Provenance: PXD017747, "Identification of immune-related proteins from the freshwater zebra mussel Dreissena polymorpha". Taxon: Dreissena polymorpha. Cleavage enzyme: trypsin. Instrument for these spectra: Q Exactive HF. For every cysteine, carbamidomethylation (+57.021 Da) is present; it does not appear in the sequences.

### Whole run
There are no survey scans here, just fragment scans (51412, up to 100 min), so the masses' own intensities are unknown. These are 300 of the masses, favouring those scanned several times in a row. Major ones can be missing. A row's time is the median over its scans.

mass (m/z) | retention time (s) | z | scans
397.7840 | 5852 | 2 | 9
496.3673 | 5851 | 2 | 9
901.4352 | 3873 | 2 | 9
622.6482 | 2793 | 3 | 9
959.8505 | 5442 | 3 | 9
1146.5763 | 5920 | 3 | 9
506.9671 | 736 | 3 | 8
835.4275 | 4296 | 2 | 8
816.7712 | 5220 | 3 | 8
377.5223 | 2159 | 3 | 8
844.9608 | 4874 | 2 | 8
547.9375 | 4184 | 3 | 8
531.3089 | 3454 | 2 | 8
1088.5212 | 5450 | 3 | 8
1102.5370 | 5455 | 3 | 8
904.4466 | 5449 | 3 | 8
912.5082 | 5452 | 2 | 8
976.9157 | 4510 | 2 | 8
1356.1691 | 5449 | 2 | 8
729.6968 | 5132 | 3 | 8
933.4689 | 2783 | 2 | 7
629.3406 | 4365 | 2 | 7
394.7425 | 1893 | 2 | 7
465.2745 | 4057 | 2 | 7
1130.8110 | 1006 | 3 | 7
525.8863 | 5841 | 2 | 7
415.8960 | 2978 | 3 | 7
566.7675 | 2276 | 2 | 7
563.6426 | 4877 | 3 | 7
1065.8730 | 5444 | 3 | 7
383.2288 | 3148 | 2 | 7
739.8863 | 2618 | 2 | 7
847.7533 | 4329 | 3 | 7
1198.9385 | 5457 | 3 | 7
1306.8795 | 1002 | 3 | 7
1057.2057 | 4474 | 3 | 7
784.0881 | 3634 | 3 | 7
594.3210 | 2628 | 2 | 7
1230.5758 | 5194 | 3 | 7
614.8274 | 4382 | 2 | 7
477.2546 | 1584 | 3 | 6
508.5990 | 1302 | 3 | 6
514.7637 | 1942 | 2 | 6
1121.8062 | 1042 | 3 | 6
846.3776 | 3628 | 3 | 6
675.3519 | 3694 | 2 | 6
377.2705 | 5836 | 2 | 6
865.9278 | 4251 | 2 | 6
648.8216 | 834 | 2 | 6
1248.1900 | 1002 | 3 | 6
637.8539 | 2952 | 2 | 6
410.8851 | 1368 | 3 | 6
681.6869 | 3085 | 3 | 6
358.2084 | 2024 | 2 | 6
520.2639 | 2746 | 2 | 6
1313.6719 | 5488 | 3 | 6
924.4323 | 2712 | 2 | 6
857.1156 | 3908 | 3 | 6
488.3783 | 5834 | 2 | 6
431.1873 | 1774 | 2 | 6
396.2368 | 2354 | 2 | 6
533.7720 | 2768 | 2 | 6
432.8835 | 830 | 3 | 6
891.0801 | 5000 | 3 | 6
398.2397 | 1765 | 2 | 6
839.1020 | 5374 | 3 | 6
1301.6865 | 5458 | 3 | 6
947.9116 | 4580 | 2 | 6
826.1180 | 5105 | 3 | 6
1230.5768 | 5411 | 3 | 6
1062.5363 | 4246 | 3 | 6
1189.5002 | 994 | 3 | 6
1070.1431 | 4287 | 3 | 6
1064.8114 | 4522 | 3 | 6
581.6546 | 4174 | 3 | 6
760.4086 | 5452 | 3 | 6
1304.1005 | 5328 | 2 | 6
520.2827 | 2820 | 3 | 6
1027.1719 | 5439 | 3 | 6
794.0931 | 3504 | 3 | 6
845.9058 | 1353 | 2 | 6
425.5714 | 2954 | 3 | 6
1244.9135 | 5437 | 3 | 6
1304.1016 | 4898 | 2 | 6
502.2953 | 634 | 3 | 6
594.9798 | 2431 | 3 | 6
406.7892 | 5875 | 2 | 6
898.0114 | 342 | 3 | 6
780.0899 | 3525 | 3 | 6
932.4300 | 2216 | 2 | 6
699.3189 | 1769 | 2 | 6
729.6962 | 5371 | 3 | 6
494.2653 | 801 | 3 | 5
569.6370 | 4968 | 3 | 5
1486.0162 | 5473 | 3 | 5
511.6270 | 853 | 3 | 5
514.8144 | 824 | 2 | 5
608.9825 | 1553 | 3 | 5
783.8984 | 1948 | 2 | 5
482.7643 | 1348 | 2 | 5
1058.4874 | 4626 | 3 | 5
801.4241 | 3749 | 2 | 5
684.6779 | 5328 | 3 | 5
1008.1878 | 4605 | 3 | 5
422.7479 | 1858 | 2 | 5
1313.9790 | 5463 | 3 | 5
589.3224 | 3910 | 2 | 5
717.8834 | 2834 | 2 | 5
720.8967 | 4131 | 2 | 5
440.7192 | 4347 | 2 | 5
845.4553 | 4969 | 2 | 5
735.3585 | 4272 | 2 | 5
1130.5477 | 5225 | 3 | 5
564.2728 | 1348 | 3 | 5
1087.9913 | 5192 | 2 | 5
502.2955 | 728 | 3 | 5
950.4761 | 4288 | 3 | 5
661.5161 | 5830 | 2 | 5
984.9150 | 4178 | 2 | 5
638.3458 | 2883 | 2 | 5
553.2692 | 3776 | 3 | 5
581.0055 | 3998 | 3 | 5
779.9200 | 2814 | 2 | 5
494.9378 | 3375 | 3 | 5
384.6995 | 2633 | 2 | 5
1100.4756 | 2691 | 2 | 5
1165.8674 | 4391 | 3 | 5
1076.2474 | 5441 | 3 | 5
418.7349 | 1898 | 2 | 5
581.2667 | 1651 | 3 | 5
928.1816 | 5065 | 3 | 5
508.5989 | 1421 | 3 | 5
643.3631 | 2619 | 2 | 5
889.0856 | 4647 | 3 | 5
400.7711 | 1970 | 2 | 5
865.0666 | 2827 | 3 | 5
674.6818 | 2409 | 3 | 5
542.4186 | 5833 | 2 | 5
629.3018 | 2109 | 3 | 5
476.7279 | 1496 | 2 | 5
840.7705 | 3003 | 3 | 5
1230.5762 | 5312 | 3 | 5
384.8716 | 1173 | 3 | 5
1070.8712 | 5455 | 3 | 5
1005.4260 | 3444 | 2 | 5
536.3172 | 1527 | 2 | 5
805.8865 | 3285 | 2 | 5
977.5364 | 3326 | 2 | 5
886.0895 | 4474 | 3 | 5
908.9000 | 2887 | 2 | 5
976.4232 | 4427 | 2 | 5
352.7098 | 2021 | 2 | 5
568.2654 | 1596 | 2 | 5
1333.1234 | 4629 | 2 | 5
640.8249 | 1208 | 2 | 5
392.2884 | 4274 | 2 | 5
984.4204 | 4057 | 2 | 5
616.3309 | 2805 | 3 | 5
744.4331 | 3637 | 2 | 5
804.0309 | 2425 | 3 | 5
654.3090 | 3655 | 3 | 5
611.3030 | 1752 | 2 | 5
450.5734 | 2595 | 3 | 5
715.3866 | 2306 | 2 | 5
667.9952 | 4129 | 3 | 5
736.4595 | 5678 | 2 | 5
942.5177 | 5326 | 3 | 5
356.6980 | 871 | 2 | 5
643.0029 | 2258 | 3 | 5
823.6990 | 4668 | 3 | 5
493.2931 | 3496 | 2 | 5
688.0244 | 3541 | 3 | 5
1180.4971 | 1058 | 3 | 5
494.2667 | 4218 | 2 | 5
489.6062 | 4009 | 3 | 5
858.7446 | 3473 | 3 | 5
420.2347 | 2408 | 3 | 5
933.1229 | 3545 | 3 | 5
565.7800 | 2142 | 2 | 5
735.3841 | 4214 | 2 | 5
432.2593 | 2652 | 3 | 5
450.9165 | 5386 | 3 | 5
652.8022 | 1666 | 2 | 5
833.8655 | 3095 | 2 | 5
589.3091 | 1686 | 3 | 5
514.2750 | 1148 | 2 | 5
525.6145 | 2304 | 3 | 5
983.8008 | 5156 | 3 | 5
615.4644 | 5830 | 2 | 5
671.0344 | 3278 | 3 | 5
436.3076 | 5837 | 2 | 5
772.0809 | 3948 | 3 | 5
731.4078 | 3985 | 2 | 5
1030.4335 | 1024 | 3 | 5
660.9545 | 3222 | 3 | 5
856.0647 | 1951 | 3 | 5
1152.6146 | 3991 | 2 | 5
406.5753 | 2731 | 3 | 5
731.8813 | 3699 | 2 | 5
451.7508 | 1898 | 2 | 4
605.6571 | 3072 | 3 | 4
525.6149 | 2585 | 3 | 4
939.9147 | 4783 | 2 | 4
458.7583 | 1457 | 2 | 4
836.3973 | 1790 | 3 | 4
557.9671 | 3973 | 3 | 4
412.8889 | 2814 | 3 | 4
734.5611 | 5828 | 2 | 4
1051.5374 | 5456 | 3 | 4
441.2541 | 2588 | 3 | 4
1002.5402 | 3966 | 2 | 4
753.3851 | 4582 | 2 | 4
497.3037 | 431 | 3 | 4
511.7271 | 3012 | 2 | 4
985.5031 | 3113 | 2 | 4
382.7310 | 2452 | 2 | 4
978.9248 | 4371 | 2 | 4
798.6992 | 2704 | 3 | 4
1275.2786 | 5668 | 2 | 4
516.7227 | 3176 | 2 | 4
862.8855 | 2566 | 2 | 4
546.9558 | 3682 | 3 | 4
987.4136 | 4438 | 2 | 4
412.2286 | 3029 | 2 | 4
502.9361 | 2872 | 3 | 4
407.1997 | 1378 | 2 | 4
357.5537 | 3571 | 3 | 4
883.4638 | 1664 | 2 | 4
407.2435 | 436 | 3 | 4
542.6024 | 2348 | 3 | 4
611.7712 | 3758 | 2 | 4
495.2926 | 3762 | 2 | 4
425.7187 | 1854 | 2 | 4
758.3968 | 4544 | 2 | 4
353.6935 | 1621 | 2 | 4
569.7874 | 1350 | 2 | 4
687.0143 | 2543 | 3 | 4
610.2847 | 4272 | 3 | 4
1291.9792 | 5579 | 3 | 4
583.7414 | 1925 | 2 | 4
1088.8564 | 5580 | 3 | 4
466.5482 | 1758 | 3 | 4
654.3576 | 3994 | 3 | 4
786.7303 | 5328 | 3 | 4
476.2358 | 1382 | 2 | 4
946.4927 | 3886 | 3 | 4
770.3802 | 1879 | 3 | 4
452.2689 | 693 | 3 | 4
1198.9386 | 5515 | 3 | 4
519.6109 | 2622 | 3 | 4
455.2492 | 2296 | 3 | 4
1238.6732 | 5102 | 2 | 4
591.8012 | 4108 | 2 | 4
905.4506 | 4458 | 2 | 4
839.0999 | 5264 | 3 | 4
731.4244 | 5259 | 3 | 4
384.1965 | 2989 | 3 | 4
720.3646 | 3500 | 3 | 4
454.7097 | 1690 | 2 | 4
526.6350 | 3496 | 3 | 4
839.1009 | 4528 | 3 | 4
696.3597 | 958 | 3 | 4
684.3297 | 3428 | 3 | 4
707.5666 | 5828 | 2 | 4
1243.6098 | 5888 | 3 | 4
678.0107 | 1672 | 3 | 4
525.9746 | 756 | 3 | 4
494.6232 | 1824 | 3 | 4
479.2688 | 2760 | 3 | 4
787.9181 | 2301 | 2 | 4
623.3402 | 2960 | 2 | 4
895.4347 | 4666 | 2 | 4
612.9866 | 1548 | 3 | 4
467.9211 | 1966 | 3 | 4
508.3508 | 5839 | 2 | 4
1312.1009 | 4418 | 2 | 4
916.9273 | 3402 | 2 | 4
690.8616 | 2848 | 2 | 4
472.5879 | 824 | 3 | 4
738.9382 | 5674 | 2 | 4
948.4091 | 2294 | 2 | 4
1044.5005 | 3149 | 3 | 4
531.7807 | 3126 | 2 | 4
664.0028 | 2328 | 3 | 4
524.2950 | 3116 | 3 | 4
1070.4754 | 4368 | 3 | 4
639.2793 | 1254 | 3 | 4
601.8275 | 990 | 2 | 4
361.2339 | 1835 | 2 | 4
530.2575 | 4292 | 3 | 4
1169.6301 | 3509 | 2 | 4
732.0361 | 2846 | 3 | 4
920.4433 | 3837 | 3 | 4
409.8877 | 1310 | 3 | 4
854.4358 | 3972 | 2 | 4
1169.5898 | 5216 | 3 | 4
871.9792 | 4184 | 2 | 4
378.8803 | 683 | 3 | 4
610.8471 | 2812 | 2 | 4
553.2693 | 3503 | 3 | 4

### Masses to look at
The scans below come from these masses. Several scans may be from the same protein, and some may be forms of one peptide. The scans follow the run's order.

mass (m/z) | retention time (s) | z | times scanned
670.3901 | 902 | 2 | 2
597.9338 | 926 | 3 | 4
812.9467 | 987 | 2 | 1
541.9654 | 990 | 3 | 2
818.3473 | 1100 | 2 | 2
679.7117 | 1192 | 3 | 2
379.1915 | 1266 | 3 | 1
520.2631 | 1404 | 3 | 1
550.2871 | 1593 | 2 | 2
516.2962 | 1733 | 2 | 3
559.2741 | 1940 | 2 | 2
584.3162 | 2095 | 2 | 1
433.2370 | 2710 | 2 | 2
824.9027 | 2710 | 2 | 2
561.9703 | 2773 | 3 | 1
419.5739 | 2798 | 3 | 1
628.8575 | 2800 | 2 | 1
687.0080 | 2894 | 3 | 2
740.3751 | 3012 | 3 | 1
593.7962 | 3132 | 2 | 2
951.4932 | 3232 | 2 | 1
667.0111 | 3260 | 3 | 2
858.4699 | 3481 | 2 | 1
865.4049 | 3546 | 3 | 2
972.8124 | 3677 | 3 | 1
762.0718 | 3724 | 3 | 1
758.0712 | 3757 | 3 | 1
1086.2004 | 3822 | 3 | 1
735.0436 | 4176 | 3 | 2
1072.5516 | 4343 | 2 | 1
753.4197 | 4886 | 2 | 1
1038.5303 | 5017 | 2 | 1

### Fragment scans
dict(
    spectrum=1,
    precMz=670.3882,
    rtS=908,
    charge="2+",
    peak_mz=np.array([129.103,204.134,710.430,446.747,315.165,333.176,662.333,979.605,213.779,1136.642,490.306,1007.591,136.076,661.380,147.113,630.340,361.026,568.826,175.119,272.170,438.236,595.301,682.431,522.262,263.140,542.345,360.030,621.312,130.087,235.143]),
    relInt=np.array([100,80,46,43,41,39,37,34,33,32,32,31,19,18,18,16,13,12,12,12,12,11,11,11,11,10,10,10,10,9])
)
Match: SGIRKPAPTVEGK
How sure: good
Alternatives: n/a
From: Vinculin (DPMN_012852, A0A9D4N7T8)
Fragment ions:
147.113 y1
204.134 y2
333.176 y3
630.340 y6
542.345 b5
710.430 b7
1007.591 b10
1136.642 b11
568.826 b11^2
129.103 y1-18
130.087 y1-17
315.165 y3-18
682.431 a7
979.605 a10
661.380 precursor-18^2

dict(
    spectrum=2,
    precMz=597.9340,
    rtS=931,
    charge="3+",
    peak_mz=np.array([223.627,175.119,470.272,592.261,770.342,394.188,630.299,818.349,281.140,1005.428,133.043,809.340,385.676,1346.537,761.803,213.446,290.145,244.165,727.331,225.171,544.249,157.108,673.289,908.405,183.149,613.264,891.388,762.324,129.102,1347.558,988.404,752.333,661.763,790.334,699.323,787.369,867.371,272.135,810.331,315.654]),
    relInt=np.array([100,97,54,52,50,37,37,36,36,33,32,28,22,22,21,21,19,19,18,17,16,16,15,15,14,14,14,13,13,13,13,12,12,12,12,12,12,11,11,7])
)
Match: RIAECCTNPEDRDR
How sure: firm
Alternatives: n/a
From: Vinculin (DPMN_012852, A0A9D4N7T8)
Fragment ions:
175.119 y1
290.145 y2
223.627 y3^2
281.140 y4^2
787.369 y6
394.188 y6^2
661.763 y10^2
761.803 y12^2
818.349 y13^2
470.272 b4
630.299 b5
315.654 b5^2
790.334 b6
891.388 b7
1005.428 b8
1346.537 b11
809.340 b13^2
157.108 y1-18
272.135 y2-18
544.249 y4-17
673.289 y5-17
770.342 y6-17
385.676 y6-17^2
988.404 b8-17
592.261 precursor-17^3
133.043 immonium C(cam)

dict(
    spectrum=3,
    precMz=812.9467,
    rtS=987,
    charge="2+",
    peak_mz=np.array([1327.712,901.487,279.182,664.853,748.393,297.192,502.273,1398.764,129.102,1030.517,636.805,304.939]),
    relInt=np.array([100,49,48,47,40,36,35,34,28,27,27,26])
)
Match: KPAPTVEGKVDQAQR picked at isotope +1
How sure: good
Alternatives: n/a
From: Vinculin (DPMN_012852, A0A9D4N7T8)
Fragment ions:
502.273 y4
901.487 y8
1030.517 y9
1327.712 y12
748.393 y14^2
297.192 b3
279.182 b3-18

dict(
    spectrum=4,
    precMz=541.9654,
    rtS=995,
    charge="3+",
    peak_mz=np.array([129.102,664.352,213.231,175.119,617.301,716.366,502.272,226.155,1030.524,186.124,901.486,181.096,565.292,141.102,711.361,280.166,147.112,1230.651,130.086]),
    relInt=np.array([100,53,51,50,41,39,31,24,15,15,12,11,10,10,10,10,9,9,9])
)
Match: KPAPTVEGKVDQAQR
How sure: firm
Alternatives: n/a
From: Vinculin (DPMN_012852, A0A9D4N7T8)
Fragment ions:
175.119 y1
502.272 y4
617.301 y5
716.366 y6
901.486 y8
1030.524 y9
1230.651 y11
664.352 y12^2
226.155 b2
280.166 b3-17
186.124 internal-GK

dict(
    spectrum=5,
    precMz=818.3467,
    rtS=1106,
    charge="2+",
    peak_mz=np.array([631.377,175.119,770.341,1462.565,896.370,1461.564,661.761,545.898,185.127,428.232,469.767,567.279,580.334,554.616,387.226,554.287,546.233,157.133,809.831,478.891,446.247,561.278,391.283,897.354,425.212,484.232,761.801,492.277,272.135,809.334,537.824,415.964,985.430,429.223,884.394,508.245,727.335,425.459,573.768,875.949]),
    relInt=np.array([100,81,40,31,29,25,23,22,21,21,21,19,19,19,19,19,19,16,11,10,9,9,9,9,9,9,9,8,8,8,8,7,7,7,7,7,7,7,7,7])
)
Compared with scan 2, this peptide measures about 156.10 Da lighter. The peaks in common include that scan's y1, y10^2 and y12^2.
Match: IAECCTNPEDRDR
How sure: firm
Alternatives: n/a
From: Vinculin (DPMN_012852, A0A9D4N7T8)
Fragment ions:
175.119 y1
446.247 y3
561.278 y4
661.761 y10^2
761.801 y12^2
185.127 b2
1461.564 b12
272.135 y2-18
428.232 y3-18
429.223 y3-17
770.341 y6-17
884.394 y7-17
985.430 y8-17
157.133 a2
809.334 precursor-18^2
809.831 precursor-17^2
1462.565 b12 iso1

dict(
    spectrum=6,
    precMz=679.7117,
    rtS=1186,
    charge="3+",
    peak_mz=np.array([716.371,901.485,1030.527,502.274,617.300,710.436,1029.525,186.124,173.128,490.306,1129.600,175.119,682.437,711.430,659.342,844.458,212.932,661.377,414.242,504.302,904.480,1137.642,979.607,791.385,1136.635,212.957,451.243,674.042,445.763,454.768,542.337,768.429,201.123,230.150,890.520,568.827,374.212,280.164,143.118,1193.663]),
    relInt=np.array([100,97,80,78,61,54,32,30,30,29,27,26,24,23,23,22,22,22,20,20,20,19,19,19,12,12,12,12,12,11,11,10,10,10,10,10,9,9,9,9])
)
Relative to scan 4, this peptide measures about 413.24 Da heavier. Shared peaks include that scan's y1, y4, y5, y6, y8 and y9.
Match: SGIRKPAPTVEGKVDQAQR
How sure: firm
Alternatives: n/a
From: Vinculin (DPMN_012852, A0A9D4N7T8)
Fragment ions:
175.119 y1
374.212 y3
502.274 y4
617.300 y5
716.371 y6
844.458 y7
901.485 y8
451.243 y8^2
1030.527 y9
1129.600 y10
414.242 b4
542.337 b5
710.436 b7
454.768 b9^2
504.302 b10^2
1136.635 b11
568.827 b11^2
1193.663 b12
661.377 b13^2
768.429 b15^2
890.520 b9-18
445.763 b9-18^2
230.150 a3
682.437 a7
674.042 precursor-17^3
173.128 internal-TV-28
186.124 internal-GK
201.123 internal-TV

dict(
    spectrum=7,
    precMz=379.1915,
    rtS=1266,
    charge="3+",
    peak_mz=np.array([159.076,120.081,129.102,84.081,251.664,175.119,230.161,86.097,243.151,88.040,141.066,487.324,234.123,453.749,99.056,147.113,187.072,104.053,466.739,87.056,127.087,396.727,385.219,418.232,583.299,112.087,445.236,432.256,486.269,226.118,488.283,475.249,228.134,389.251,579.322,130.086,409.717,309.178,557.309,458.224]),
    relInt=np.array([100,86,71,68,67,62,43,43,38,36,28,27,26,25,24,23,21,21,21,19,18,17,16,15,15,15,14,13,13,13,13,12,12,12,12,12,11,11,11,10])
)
Match: DANFADK(carb)RR
How sure: good
Alternatives: n/a
From: Vinculin (DPMN_012852, A0A9D4N7T8)
Fragment ions:
175.119 y1
251.664 y3^2
309.178 y4^2
418.232 y6^2
475.249 y7^2
187.072 b2
243.151 y3-17^2
409.717 y6-17^2
466.739 y7-17^2
88.040 a1
159.076 a2
87.056 immonium N
112.087 immonium R-17
120.081 immonium F

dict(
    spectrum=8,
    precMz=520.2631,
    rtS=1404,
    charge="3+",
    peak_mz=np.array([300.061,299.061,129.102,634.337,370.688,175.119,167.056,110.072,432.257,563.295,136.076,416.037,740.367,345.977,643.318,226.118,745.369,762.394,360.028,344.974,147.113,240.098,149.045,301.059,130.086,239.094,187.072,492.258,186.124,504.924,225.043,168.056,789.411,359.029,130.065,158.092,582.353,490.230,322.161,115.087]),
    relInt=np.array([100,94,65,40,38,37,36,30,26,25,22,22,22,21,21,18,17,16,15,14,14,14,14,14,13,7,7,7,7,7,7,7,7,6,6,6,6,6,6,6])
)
Match: QQGKGNSPQAMSLGR
How sure: good
Alternatives: n/a
From: Vinculin (DPMN_012852, A0A9D4N7T8)
Fragment ions:
175.119 y1
432.257 y4
563.295 y5
634.337 y6
762.394 y7
158.092 y1-17
745.369 y7-17
643.318 y13-17^2
240.098 b2-17
490.230 b10-17^2

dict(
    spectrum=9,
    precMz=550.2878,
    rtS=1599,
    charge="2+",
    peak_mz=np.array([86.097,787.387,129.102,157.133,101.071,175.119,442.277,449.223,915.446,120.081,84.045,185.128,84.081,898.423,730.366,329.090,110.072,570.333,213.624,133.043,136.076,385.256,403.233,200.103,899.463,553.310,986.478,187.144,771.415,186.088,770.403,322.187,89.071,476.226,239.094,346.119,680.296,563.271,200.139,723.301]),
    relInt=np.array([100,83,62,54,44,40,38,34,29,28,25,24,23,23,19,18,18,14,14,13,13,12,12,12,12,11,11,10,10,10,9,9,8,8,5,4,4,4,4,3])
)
Match: LAQGCQGPLR
How sure: firm
Alternatives: n/a
From: Vinculin (DPMN_012852, A0A9D4N7T8)
Fragment ions:
175.119 y1
385.256 y3
442.277 y4
570.333 y5
730.366 y6
787.387 y7
915.446 y8
986.478 y9
185.128 b2
553.310 y5-17
898.423 y8-17
157.133 a2
186.088 internal-QG
200.103 internal-AQ
346.119 internal-QGC
84.045 immonium Q-17
86.097 immonium L/I
101.071 immonium Q
133.043 immonium C(cam)

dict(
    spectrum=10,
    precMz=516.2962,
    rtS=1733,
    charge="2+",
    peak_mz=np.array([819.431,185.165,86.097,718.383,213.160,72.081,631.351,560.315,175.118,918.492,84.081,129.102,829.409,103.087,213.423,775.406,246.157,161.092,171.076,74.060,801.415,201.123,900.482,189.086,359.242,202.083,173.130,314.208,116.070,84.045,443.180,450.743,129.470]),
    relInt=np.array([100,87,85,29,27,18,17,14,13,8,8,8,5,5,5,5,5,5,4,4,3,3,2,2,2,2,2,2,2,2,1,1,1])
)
Match: IVTSASNIAR
How sure: firm
Alternatives: n/a
From: Vinculin (DPMN_012852, A0A9D4N7T8)
Fragment ions:
175.118 y1
246.157 y2
359.242 y3
560.315 y5
631.351 y6
718.383 y7
819.431 y8
918.492 y9
213.160 b2
314.208 b3
801.415 y8-18
900.482 y9-18
450.743 y9-18^2
185.165 a2
161.092 internal-TS-28
171.076 internal-TS-18
173.130 internal-VT-28
189.086 internal-TS
201.123 internal-VT
202.083 internal-SN
72.081 immonium V
74.060 immonium T
86.097 immonium L/I

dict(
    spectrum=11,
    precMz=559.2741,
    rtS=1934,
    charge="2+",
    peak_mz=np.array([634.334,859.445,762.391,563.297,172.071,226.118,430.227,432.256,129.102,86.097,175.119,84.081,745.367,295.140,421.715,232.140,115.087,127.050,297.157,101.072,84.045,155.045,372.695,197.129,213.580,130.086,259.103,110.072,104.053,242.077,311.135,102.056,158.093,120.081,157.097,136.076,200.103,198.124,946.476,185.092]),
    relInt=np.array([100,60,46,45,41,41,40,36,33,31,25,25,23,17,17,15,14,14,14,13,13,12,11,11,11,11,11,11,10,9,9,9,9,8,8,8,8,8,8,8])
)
Compared with scan 8, this peptide measures about 441.23 Da lighter. Recurring here: that scan's y1, y4, y5, y6 and y7.
Match: GNSPQAMSLGR
How sure: firm
Alternatives: n/a
From: Vinculin (DPMN_012852, A0A9D4N7T8)
Fragment ions:
175.119 y1
232.140 y2
432.256 y4
563.297 y5
634.334 y6
762.391 y7
859.445 y8
430.227 y8^2
946.476 y9
172.071 b2
259.103 b3
158.093 y1-17
745.367 y7-17
372.695 y7-18^2
421.715 y8-17^2
155.045 b2-17
242.077 b3-17
157.097 internal-SP-28
185.092 internal-SP
198.124 internal-PQ-28
200.103 internal-QA
226.118 internal-PQ
297.157 internal-PQA
84.045 immonium Q-17
86.097 immonium L/I
101.072 immonium Q
104.053 immonium M

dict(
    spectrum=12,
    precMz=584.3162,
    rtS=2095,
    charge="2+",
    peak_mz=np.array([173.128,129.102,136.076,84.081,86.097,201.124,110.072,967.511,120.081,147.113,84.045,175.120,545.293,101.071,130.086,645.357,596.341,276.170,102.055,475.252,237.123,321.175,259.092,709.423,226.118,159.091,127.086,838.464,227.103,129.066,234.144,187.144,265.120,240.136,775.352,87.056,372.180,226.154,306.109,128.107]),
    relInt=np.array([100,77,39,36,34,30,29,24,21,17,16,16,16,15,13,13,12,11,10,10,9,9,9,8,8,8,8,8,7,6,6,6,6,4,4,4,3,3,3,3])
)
Match: TVEEIFKSSK
How sure: firm
Alternatives: n/a
From: Vinculin (DPMN_012852, A0A9D4N7T8)
Fragment ions:
147.113 y1
234.144 y2
321.175 y3
596.341 y5
709.423 y6
838.464 y7
967.511 y8
201.124 b2
129.102 y1-18
130.086 y1-17
475.252 y8-18^2
173.128 a2
259.092 internal-EE
276.170 internal-FK
84.045 immonium E-18
84.081 immonium K-17
86.097 immonium L/I
102.055 immonium E
120.081 immonium F

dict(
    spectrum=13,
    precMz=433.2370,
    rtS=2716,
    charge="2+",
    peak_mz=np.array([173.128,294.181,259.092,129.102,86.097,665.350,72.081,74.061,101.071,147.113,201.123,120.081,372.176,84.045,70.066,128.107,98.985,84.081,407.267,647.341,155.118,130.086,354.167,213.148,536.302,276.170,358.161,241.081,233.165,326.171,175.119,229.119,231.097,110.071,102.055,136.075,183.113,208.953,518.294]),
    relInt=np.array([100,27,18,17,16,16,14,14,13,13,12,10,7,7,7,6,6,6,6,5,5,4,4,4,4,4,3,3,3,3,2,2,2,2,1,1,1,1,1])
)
Against scan 12, the neutral mass is about 302.16 Da lighter. Shared peaks include scan 12's b2 and y1. Shifted by that mass: that scan's y5 to 294.181 (y2 here), y6 to 407.267 (y3 here), y7 to 536.302 (y4 here), y8 to 665.350 (y5 here).
Match: TVEEIFK
How sure: firm
Alternatives: n/a
From: Vinculin (DPMN_012852, A0A9D4N7T8)
Fragment ions:
147.113 y1
294.181 y2
407.267 y3
536.302 y4
665.350 y5
201.123 b2
129.102 y1-18
130.086 y1-17
276.170 y2-18
518.294 y4-18
647.341 y5-18
183.113 b2-18
74.061 a1
173.128 a2
229.119 internal-VE
231.097 internal-EE-28
241.081 internal-EE-18
259.092 internal-EE
354.167 internal-EEI-18
358.161 internal-VEE
372.176 internal-EEI
72.081 immonium V
84.045 immonium E-18
84.081 immonium K-17
86.097 immonium L/I
102.055 immonium E
120.081 immonium F

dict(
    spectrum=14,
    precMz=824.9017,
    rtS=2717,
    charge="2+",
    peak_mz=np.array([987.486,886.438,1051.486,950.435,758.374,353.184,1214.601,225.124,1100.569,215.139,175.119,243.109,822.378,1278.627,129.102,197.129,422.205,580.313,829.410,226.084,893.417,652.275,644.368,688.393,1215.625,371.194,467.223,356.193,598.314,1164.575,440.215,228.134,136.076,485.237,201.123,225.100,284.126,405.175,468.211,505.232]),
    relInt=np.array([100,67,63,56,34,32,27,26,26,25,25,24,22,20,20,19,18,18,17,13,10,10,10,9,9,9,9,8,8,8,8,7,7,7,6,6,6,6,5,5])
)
Match: ELQNLTGAGIM(ox)NSER
How sure: firm
Alternatives: n/a
From: Vinculin (DPMN_012852, A0A9D4N7T8)
Fragment ions:
175.119 y1
505.232 y4
652.275 y5
822.378 y7
893.417 y8
950.435 y9
1051.486 y10
1164.575 y11
1278.627 y12
371.194 b3
485.237 b4
598.314 b5
886.438 y9-64
987.486 y10-64
1100.569 y11-64
225.124 b2-18
353.184 b3-18
467.223 b4-18
468.211 b4-17
580.313 b5-18
215.139 a2
228.134 internal-NL
243.109 internal-QN
356.193 internal-LQN

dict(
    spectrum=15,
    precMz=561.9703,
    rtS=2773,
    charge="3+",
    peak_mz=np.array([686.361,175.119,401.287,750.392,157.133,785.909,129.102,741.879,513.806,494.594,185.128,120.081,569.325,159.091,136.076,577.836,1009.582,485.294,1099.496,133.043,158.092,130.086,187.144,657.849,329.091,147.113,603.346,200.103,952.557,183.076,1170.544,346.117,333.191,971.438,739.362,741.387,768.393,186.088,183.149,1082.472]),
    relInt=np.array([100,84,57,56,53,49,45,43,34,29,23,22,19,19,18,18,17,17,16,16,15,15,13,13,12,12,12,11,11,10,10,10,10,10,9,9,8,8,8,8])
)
Match: LAQGCQGPLRSDLLR
How sure: firm
Alternatives: n/a
From: Vinculin (DPMN_012852, A0A9D4N7T8)
Fragment ions:
175.119 y1
401.287 y3
603.346 y5
485.294 y8^2
513.806 y9^2
577.836 y10^2
657.849 y11^2
686.361 y12^2
750.392 y13^2
785.909 y14^2
185.128 b2
158.092 y1-17
952.557 y8-17
1009.582 y9-17
569.325 y10-17^2
741.387 y13-18^2
741.879 y13-17^2
157.133 a2
186.088 internal-QG
200.103 internal-AQ
346.117 internal-QGC
133.043 immonium C(cam)

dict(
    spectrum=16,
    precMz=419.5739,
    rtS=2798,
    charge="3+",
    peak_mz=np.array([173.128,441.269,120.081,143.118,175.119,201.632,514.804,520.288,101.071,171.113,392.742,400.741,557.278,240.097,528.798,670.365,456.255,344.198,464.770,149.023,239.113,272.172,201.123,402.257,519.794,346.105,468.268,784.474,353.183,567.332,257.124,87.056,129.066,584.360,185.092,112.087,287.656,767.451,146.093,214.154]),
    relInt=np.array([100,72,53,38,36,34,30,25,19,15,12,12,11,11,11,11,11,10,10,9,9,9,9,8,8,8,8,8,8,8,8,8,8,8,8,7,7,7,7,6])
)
Match: SLQQILGDARR
How sure: firm
Alternatives: n/a
From: Vinculin (DPMN_012852, A0A9D4N7T8)
Fragment ions:
175.119 y1
402.257 y3
201.632 y3^2
287.656 y5^2
344.198 y6^2
400.741 y7^2
464.770 y8^2
528.798 y9^2
201.123 b2
557.278 y5-17
670.365 y6-17
456.255 y8-17^2
519.794 y9-18^2
520.288 y9-17^2
173.128 a2
143.118 internal-LG-28
171.113 internal-LG
257.124 internal-QQ
101.071 immonium Q
112.087 immonium R-17

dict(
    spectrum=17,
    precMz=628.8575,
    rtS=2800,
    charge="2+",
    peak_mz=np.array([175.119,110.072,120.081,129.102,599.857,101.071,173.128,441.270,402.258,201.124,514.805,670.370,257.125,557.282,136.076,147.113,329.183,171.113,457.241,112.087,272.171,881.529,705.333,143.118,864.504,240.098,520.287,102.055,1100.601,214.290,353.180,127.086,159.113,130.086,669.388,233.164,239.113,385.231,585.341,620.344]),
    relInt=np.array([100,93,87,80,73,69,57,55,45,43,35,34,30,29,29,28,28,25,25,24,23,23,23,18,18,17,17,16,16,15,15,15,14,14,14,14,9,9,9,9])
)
Same neutral mass as scan 16, in a different charge state and at about the same time. Shared peaks include scan 16's b2, y1 and y3.
Match: SLQQILGDARR
How sure: firm
Alternatives: n/a
From: Vinculin (DPMN_012852, A0A9D4N7T8)
Fragment ions:
175.119 y1
402.258 y3
585.341 y10^2
201.124 b2
329.183 b3
457.241 b4
385.231 y3-17
557.282 y5-17
670.370 y6-17
520.287 y9-17^2
173.128 a2
620.344 precursor-17^2
101.071 immonium Q
112.087 immonium R-17

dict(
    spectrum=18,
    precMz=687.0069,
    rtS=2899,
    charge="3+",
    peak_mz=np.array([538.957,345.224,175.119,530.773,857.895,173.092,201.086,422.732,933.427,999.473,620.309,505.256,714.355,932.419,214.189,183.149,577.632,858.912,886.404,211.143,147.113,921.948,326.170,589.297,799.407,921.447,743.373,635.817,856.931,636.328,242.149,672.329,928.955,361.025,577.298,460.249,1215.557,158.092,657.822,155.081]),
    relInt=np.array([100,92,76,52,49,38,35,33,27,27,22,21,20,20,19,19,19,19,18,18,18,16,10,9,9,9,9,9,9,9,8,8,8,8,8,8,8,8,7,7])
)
Match: AEEDGILRDTDRVEDGIR
How sure: good
Alternatives: n/a
From: Vinculin (DPMN_012852, A0A9D4N7T8)
Fragment ions:
175.119 y1
345.224 y3
460.249 y4
589.297 y5
422.732 y7^2
530.773 y9^2
577.298 y15^3
620.309 y16^3
201.086 b2
999.473 b9
1215.557 b11
857.895 b15^2
886.404 b16^2
158.092 y1-17
657.822 y11-17^2
714.355 y12-17^2
799.407 y14-17^2
856.931 y15-17^2
921.447 y16-17^2
173.092 a2
921.948 y16-17^2 iso1

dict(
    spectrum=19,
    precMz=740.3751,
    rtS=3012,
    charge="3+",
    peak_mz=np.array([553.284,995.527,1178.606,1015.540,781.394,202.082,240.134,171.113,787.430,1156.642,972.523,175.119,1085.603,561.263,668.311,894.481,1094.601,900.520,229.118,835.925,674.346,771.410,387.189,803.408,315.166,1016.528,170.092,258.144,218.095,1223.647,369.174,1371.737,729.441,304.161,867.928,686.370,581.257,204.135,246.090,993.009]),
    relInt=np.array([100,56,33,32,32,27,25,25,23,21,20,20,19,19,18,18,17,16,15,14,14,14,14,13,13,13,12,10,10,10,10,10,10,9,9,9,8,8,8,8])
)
Match: AVSNLESM(ox)SQALNELRQQGK
How sure: firm
Alternatives: n/a
From: Vinculin (DPMN_012852, A0A9D4N7T8)
Fragment ions:
204.135 y2
729.441 y6
972.523 y8
1085.603 y9
1156.642 y10
1371.737 y12
686.370 y12^2
803.408 y14^2
867.928 y15^2
171.113 b2
258.144 b3
315.166 y3-17
771.410 y14-64^2
835.925 y15-64^2
240.134 b3-18
Probably mixed in: GTVEVTILDPSGHR, charge 2, m/z 740.89; its peaks: y1 175.119, b4 387.189, y5 553.284, y6 668.311, y7 781.394, y8 894.481, y9 995.527, y10 1094.601, y11 1223.647

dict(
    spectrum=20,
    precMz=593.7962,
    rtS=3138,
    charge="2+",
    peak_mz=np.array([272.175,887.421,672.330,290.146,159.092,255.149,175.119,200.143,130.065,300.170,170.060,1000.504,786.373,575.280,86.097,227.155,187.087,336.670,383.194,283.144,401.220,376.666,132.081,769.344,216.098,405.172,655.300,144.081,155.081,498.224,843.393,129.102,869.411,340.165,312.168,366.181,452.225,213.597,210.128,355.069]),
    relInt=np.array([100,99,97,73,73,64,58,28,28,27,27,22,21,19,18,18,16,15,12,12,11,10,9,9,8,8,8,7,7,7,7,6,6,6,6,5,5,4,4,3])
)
Match: WLTNPGIDDR
How sure: firm
Alternatives: n/a
From: Vinculin (DPMN_012852, A0A9D4N7T8)
Fragment ions:
175.119 y1
290.146 y2
405.172 y3
575.280 y5
672.330 y6
336.670 y6^2
786.373 y7
887.421 y8
1000.504 y9
300.170 b2
401.220 b3
655.300 y6-17
769.344 y7-17
869.411 y8-18
272.175 a2
155.081 internal-PG
216.098 internal-TN
383.194 internal-PGID
86.097 immonium L/I
159.092 immonium W

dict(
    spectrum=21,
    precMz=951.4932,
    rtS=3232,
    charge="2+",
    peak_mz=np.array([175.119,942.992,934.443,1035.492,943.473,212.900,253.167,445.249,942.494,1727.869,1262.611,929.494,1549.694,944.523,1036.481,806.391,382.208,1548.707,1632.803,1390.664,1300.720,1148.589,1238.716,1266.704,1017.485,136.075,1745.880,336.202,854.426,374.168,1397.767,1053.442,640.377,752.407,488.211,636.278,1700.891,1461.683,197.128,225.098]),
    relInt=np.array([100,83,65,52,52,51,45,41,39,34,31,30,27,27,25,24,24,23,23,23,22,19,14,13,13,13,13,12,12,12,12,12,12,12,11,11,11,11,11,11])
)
Match: LRELQNLTGAGIMNSER
How sure: firm
Alternatives: n/a
From: Vinculin (DPMN_012852, A0A9D4N7T8)
Fragment ions:
175.119 y1
636.278 y5
806.391 y7
934.443 y9
1035.492 y10
1148.589 y11
1262.611 y12
1390.664 y13
1632.803 y15
640.377 b5
1266.704 b12
1397.767 b13
1727.869 b16
374.168 y3-17
488.211 y4-17
1017.485 y10-18
253.167 b2-17
382.208 b3-17
1238.716 a12
942.494 precursor-18^2
942.992 precursor-17^2

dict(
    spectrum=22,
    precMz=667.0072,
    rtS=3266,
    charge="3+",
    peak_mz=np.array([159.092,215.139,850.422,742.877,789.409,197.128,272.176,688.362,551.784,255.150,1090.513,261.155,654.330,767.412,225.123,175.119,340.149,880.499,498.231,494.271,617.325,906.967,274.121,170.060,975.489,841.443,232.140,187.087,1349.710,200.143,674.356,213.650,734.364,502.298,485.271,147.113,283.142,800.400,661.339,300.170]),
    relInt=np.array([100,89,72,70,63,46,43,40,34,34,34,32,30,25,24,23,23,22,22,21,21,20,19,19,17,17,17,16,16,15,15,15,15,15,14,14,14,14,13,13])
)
Against scan 20, this peptide measures about 812.42 Da heavier. Shared peaks include that scan's b2 and y1. Shifted by that mass, divided by the ion's charge: that scan's y6^2 to 742.877 (y14^2 here).
Match: WLTNPGIDDRGLGEQATR
How sure: good
Alternatives: n/a
From: Vinculin (DPMN_012852, A0A9D4N7T8)
Fragment ions:
175.119 y1
494.271 y9^2
551.784 y10^2
742.877 y14^2
850.422 y16^2
906.967 y17^2
300.170 b2
734.364 y14-17^2
498.231 b4-17
272.176 a2
159.092 immonium W
Probably mixed in: EIDWTADQINK, charge 2, m/z 666.82; its peaks: y1 147.113, y2 261.155, y4 502.298, y5 617.325, y6 688.362, y7 789.409, y8 975.489, y9 1090.513

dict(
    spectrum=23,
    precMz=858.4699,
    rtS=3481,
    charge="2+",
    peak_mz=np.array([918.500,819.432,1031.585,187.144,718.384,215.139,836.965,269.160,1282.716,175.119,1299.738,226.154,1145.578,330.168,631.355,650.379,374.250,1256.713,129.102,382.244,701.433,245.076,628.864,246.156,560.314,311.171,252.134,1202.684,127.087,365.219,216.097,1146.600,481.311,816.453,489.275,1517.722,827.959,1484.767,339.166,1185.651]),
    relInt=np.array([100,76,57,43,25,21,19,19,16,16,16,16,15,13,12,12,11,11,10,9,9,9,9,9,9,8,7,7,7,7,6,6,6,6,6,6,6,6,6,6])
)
Compared with scan 10, the neutral mass is about 684.35 Da heavier. Shared peaks include scan 10's y1, y2, y5, y6, y7, y8 and y9.
Match: TLDSPK(carb)IVTSASNIAR
How sure: good
Alternatives: n/a
From: Vinculin (DPMN_012852, A0A9D4N7T8)
Fragment ions:
175.119 y1
246.156 y2
560.314 y5
631.355 y6
718.384 y7
819.432 y8
918.500 y9
1031.585 y10
1202.684 y11
1299.738 y12
650.379 y12^2
215.139 b2
330.168 b3
1185.651 y11-17
1282.716 y12-17
1484.767 y14-17
187.144 a2
269.160 internal-PK(carb)
382.244 internal-PK(carb)I
481.311 internal-PK(carb)IV

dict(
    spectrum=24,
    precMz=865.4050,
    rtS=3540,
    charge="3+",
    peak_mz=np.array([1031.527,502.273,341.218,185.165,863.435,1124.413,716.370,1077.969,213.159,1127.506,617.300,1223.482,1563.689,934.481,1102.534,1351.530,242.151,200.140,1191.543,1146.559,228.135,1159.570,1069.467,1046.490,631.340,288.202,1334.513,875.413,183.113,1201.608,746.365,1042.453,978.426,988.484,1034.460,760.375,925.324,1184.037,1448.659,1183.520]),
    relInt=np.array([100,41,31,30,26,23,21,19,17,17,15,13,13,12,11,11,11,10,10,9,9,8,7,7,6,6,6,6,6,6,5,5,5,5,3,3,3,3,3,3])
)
Match: VLQVAQQEAENSEDPAFVDNVNR and a sodium ion in place of a proton (+21.982 Da), position not fixed by the fragments
How sure: good
Alternatives: n/a
From: Vinculin (DPMN_012852, A0A9D4N7T8)
Fragment ions:
502.273 y4
617.300 y5
716.370 y6
863.435 y7
934.481 y8
1031.527 y9
1146.559 y10
978.426 y17^2
1042.453 y18^2
1077.969 y19^2
1127.506 y20^2
1191.543 y21^2
213.159 b2
341.218 b3
1448.659 b13
1563.689 b14
1069.467 y19-17^2
185.165 a2
200.140 internal-QV-28
228.135 internal-QV
242.151 internal-LQ

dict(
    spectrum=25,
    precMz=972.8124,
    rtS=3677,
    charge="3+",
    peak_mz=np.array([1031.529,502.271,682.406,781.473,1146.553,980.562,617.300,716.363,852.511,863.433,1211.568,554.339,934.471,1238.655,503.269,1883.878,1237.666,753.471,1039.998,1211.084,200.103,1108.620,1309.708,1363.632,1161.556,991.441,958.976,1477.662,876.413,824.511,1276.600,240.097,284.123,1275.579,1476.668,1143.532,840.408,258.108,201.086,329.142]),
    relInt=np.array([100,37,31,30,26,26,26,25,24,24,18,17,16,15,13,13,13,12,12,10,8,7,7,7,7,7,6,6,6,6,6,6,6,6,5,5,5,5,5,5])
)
Match: ANRVLQVAQQEAENSEDPAFVDNVNR picked at isotope +3
How sure: good
Alternatives: n/a
From: Vinculin (DPMN_012852, A0A9D4N7T8)
Fragment ions:
502.271 y4
617.300 y5
716.363 y6
863.433 y7
934.471 y8
1031.529 y9
1146.553 y10
1275.579 y11
1476.668 y13
554.339 b5
682.406 b6
781.473 b7
852.511 b8
980.562 b9
1108.620 b10
1237.666 b11
753.471 a7
824.511 a8
200.103 internal-AQ
201.086 internal-EA
240.097 internal-QE-18
258.108 internal-QE
284.123 internal-DPA
329.142 internal-QEA
1477.662 y13 iso1

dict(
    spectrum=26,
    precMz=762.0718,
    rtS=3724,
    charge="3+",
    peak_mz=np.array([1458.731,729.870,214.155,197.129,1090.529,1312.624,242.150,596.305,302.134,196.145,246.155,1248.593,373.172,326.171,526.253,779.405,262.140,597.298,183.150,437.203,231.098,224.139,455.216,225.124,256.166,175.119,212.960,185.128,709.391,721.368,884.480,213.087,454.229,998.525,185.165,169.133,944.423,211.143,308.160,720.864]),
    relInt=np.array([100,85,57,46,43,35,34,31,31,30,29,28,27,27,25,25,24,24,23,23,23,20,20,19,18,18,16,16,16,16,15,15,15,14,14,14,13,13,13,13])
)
Match: QLTEAAIVPLGTPGRDANFADK
How sure: good
Alternatives: n/a
From: Vinculin (DPMN_012852, A0A9D4N7T8)
Fragment ions:
262.140 y2
1090.529 y10
1248.593 y12
1458.731 y14
729.870 y14^2
779.405 y15^2
242.150 b2
720.864 y14-18^2
224.139 b2-18
225.124 b2-17
326.171 b3-17
454.229 b4-18
455.216 b4-17
526.253 b5-17
596.305 b6-18
709.391 b7-18
214.155 a2
169.133 internal-VP-28
183.150 internal-PL-28
185.128 internal-AI
197.129 internal-VP
211.143 internal-PL
213.087 internal-TE-18
231.098 internal-TE
256.166 internal-AAI
302.134 internal-TEA
373.172 internal-TEAA
721.368 y14-18^2 iso1

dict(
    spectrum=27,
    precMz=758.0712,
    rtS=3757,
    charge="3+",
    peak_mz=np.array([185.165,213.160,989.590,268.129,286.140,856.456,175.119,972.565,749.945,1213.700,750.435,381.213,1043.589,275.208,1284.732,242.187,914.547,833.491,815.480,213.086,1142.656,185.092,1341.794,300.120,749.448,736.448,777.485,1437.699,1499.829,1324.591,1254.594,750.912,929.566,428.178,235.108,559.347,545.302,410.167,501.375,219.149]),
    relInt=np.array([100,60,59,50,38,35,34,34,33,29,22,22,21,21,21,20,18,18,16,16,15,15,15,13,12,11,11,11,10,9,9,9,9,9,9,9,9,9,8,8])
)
Match: IVFSNPDSQAAVEHFELLKK
How sure: firm
Alternatives: n/a
From: Vinculin (DPMN_012852, A0A9D4N7T8)
Fragment ions:
275.208 y2
501.375 y4
777.485 y6
914.547 y7
1043.589 y8
1142.656 y9
1213.700 y10
1284.732 y11
1499.829 y13
856.456 y15^2
213.160 b2
185.165 a2
300.120 internal-PDS
428.178 internal-PDSQ

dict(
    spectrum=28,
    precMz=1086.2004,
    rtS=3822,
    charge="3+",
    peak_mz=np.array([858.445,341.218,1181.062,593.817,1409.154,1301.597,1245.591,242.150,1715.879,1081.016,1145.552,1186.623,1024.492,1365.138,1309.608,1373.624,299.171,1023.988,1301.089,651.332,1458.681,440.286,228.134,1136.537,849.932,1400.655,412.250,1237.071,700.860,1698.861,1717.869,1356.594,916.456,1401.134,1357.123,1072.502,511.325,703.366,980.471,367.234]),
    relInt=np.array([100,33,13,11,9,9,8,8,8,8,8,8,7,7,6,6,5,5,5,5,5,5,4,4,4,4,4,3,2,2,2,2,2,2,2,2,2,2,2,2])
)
Compared with scan 24, this peptide measures about 662.39 Da heavier. Shared peaks include scan 24's b3. Shifted by that mass, divided by the ion's charge: that scan's y17^2 to 1309.608 (y23^2 here), y18^2 to 1373.624 (y24^2 here), y19^2 to 1409.154 (y25^2 here), y20^2 to 1458.681 (y26^2 here).
Match: VLQVAQQEAENSEDPAFVDNVNRASEQLR
How sure: firm
Alternatives: n/a
From: Vinculin (DPMN_012852, A0A9D4N7T8)
Fragment ions:
703.366 y6
1186.623 y10
593.817 y10^2
651.332 y11^2
700.860 y12^2
1715.879 y15
858.445 y15^2
980.471 y17^2
1023.988 y18^2
1081.016 y19^2
1145.552 y20^2
1181.062 y21^2
1245.591 y22^2
1309.608 y23^2
1373.624 y24^2
1409.154 y25^2
1458.681 y26^2
341.218 b3
440.286 b4
511.325 b5
1698.861 y15-17
849.932 y15-17^2
1072.502 y19-17^2
1136.537 y20-18^2
1237.071 y22-17^2
1301.089 y23-17^2
1365.138 y24-17^2
1400.655 y25-17^2
228.134 internal-QV
242.150 internal-LQ
299.171 internal-QVA
1024.492 y18^2 iso1
1301.597 y23-17^2 iso1

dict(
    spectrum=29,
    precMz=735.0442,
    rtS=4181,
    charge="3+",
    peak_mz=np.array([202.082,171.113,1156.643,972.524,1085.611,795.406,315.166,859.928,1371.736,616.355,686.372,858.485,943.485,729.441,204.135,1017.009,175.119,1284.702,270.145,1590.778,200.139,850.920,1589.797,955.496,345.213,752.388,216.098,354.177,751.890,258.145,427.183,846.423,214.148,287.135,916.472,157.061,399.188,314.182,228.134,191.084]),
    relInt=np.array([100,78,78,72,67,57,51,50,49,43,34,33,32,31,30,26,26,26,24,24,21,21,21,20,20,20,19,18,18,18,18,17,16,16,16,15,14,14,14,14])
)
Relative to scan 19, the neutral mass is about 15.99 Da lighter. Recurring here: that scan's b3, y2, y6, y8, y9, y10, y12 and y12^2. Moved by the same mass, divided by the ion's charge: scan 19's y14^2 to 795.406, y15^2 to 859.928.
Match: AVSNLESMSQALNELRQQGK
How sure: firm
Alternatives: n/a
From: Vinculin (DPMN_012852, A0A9D4N7T8)
Fragment ions:
204.135 y2
616.355 y5
729.441 y6
858.485 y7
972.524 y8
1085.611 y9
1156.643 y10
1284.702 y11
1371.736 y12
686.372 y12^2
751.890 y13^2
1589.797 y14
795.406 y14^2
859.928 y15^2
916.472 y16^2
1017.009 y18^2
171.113 b2
258.145 b3
314.182 y3-18
315.166 y3-17
955.496 y8-17
850.920 y15-18^2
354.177 b4-18
200.139 internal-NL-28
202.082 internal-SN
216.098 internal-SQ
228.134 internal-NL
287.135 internal-SQA
752.388 y13^2 iso1

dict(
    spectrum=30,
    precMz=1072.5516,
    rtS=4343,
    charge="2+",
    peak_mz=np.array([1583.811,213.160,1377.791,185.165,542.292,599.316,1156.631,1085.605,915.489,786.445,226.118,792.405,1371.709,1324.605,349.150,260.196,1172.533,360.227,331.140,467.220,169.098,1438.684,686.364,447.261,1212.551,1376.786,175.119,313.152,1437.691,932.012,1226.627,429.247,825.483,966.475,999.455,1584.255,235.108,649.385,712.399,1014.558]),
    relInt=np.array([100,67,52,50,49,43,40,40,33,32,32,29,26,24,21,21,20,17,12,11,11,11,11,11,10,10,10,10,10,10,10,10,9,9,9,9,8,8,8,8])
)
Compared with scan 27, the neutral mass is about 128.10 Da lighter. Recurring here: that scan's b2. Moved by the same mass: that scan's y6 to 649.385 (y5 here), y7 to 786.445 (y6 here), y8 to 915.489 (y7 here), y9 to 1014.558 (y8 here), y10 to 1085.605 (y9 here).
Match: IVFSNPDSQAAVEHFELLK
How sure: firm
Alternatives: n/a
From: Vinculin (DPMN_012852, A0A9D4N7T8)
Fragment ions:
260.196 y2
649.385 y5
786.445 y6
915.489 y7
1014.558 y8
1085.605 y9
1156.631 y10
686.364 y12^2
1583.811 y14
792.405 y14^2
966.475 y17^2
213.160 b2
360.227 b3
447.261 b4
429.247 b4-18
185.165 a2
235.108 internal-FS
331.140 internal-FSN-18
349.150 internal-FSN

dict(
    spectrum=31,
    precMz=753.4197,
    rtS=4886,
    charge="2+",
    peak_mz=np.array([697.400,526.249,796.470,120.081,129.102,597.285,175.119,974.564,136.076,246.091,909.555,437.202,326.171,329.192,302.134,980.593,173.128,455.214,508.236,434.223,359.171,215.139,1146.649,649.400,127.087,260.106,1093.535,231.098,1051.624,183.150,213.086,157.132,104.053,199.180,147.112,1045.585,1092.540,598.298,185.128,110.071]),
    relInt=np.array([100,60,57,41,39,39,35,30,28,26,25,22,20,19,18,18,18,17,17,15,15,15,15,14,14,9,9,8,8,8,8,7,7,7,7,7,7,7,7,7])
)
Match: (pyro)-QLTEAAIVPLGTPGR
How sure: firm
Alternatives: n/a
From: Vinculin (DPMN_012852, A0A9D4N7T8)
Fragment ions:
175.119 y1
329.192 y3
697.400 y7
796.470 y8
909.555 y9
980.593 y10
1051.624 y11
326.171 b3
455.214 b4
526.249 b5
597.285 b6
437.202 b4-18
508.236 b5-18
157.132 internal-AI-28
185.128 internal-AI
213.086 internal-TE-18
215.139 internal-LT
231.098 internal-TE
302.134 internal-TEA

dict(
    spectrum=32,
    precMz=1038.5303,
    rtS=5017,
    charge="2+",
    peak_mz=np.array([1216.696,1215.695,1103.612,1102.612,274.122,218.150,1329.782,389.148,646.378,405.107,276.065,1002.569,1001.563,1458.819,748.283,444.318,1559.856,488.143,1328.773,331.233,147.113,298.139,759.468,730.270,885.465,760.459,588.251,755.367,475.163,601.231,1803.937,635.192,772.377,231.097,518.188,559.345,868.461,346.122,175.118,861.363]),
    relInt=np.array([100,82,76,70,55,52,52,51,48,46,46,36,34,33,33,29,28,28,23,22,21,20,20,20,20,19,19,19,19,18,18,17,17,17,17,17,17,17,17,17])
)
Match: LCDETEILTNQLSDLIAK
How sure: firm
Alternatives: n/a
From: Vinculin (DPMN_012852, A0A9D4N7T8)
Fragment ions:
147.113 y1
218.150 y2
331.233 y3
444.318 y4
559.345 y5
646.378 y6
759.468 y7
1001.563 y9
1102.612 y10
1215.695 y11
1328.773 y12
274.122 b2
389.148 b3
518.188 b4
748.283 b6
861.363 b7
601.231 b5-18
730.270 b6-18
231.097 internal-ET
276.065 internal-CD
346.122 internal-DET
405.107 internal-CDE
475.163 internal-DETE
1002.569 y9 iso1
1103.612 y10 iso1
1216.696 y11 iso1

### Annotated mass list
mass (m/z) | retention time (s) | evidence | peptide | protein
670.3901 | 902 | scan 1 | SGIRKPAPTVEGK | Vinculin (A0A9D4N7T8)
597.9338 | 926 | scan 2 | RIAECCTNPEDRDR | Vinculin (A0A9D4N7T8)
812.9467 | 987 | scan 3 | KPAPTVEGKVDQAQR picked at isotope +1 | Vinculin (A0A9D4N7T8)
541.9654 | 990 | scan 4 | KPAPTVEGKVDQAQR | Vinculin (A0A9D4N7T8)
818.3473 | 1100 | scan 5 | IAECCTNPEDRDR | Vinculin (A0A9D4N7T8)
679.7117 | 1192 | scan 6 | SGIRKPAPTVEGKVDQAQR | Vinculin (A0A9D4N7T8)
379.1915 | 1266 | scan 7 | DANFADK(carb)RR | Vinculin (A0A9D4N7T8)
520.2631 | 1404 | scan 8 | QQGKGNSPQAMSLGR | Vinculin (A0A9D4N7T8)
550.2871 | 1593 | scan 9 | LAQGCQGPLR | Vinculin (A0A9D4N7T8)
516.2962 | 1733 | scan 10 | IVTSASNIAR | Vinculin (A0A9D4N7T8)
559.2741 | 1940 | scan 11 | GNSPQAMSLGR | Vinculin (A0A9D4N7T8)
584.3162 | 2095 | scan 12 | TVEEIFKSSK | Vinculin (A0A9D4N7T8)
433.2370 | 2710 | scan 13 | TVEEIFK | Vinculin (A0A9D4N7T8)
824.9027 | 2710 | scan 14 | ELQNLTGAGIM(ox)NSER | Vinculin (A0A9D4N7T8)
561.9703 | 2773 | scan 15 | LAQGCQGPLRSDLLR | Vinculin (A0A9D4N7T8)
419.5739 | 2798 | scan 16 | SLQQILGDARR | Vinculin (A0A9D4N7T8)
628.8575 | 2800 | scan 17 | SLQQILGDARR | Vinculin (A0A9D4N7T8)
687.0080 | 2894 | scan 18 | AEEDGILRDTDRVEDGIR | Vinculin (A0A9D4N7T8)
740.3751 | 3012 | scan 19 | AVSNLESM(ox)SQALNELRQQGK | Vinculin (A0A9D4N7T8)
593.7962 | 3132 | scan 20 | WLTNPGIDDR | Vinculin (A0A9D4N7T8)
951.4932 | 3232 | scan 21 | LRELQNLTGAGIMNSER | Vinculin (A0A9D4N7T8)
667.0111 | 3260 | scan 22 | WLTNPGIDDRGLGEQATR | Vinculin (A0A9D4N7T8)
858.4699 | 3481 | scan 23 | TLDSPK(carb)IVTSASNIAR | Vinculin (A0A9D4N7T8)
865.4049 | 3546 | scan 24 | VLQVAQQEAENSEDPAFVDNVNR with a sodium ion in place of a proton (+21.982 Da); the site is not settled | Vinculin (A0A9D4N7T8)
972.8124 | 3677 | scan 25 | ANRVLQVAQQEAENSEDPAFVDNVNR picked at isotope +3 | Vinculin (A0A9D4N7T8)
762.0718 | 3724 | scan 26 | QLTEAAIVPLGTPGRDANFADK | Vinculin (A0A9D4N7T8)
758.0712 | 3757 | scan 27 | IVFSNPDSQAAVEHFELLKK | Vinculin (A0A9D4N7T8)
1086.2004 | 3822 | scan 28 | VLQVAQQEAENSEDPAFVDNVNRASEQLR | Vinculin (A0A9D4N7T8)
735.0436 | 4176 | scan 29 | AVSNLESMSQALNELRQQGK | Vinculin (A0A9D4N7T8)
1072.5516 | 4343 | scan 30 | IVFSNPDSQAAVEHFELLK | Vinculin (A0A9D4N7T8)
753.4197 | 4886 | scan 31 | (pyro)-QLTEAAIVPLGTPGR | Vinculin (A0A9D4N7T8)
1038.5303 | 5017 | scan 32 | LCDETEILTNQLSDLIAK | Vinculin (A0A9D4N7T8)

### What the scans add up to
- Scans 1, 2, 3, 4, 5, 6, 7, 8, 9, 10, 11, 12, 13, 14, 15, 16, 17, 18, 19, 20, 21, 22, 23, 24, 25, 26, 27, 28, 29, 30, 31 and 32: 29 peptides of Vinculin (DPMN_012852, A0A9D4N7T8). These scans cover residues 277-300, 304-334, 340-393, 402-434, 481-504, 531-540, 555-574, 599-632 and 634-665 of its 1009 residues.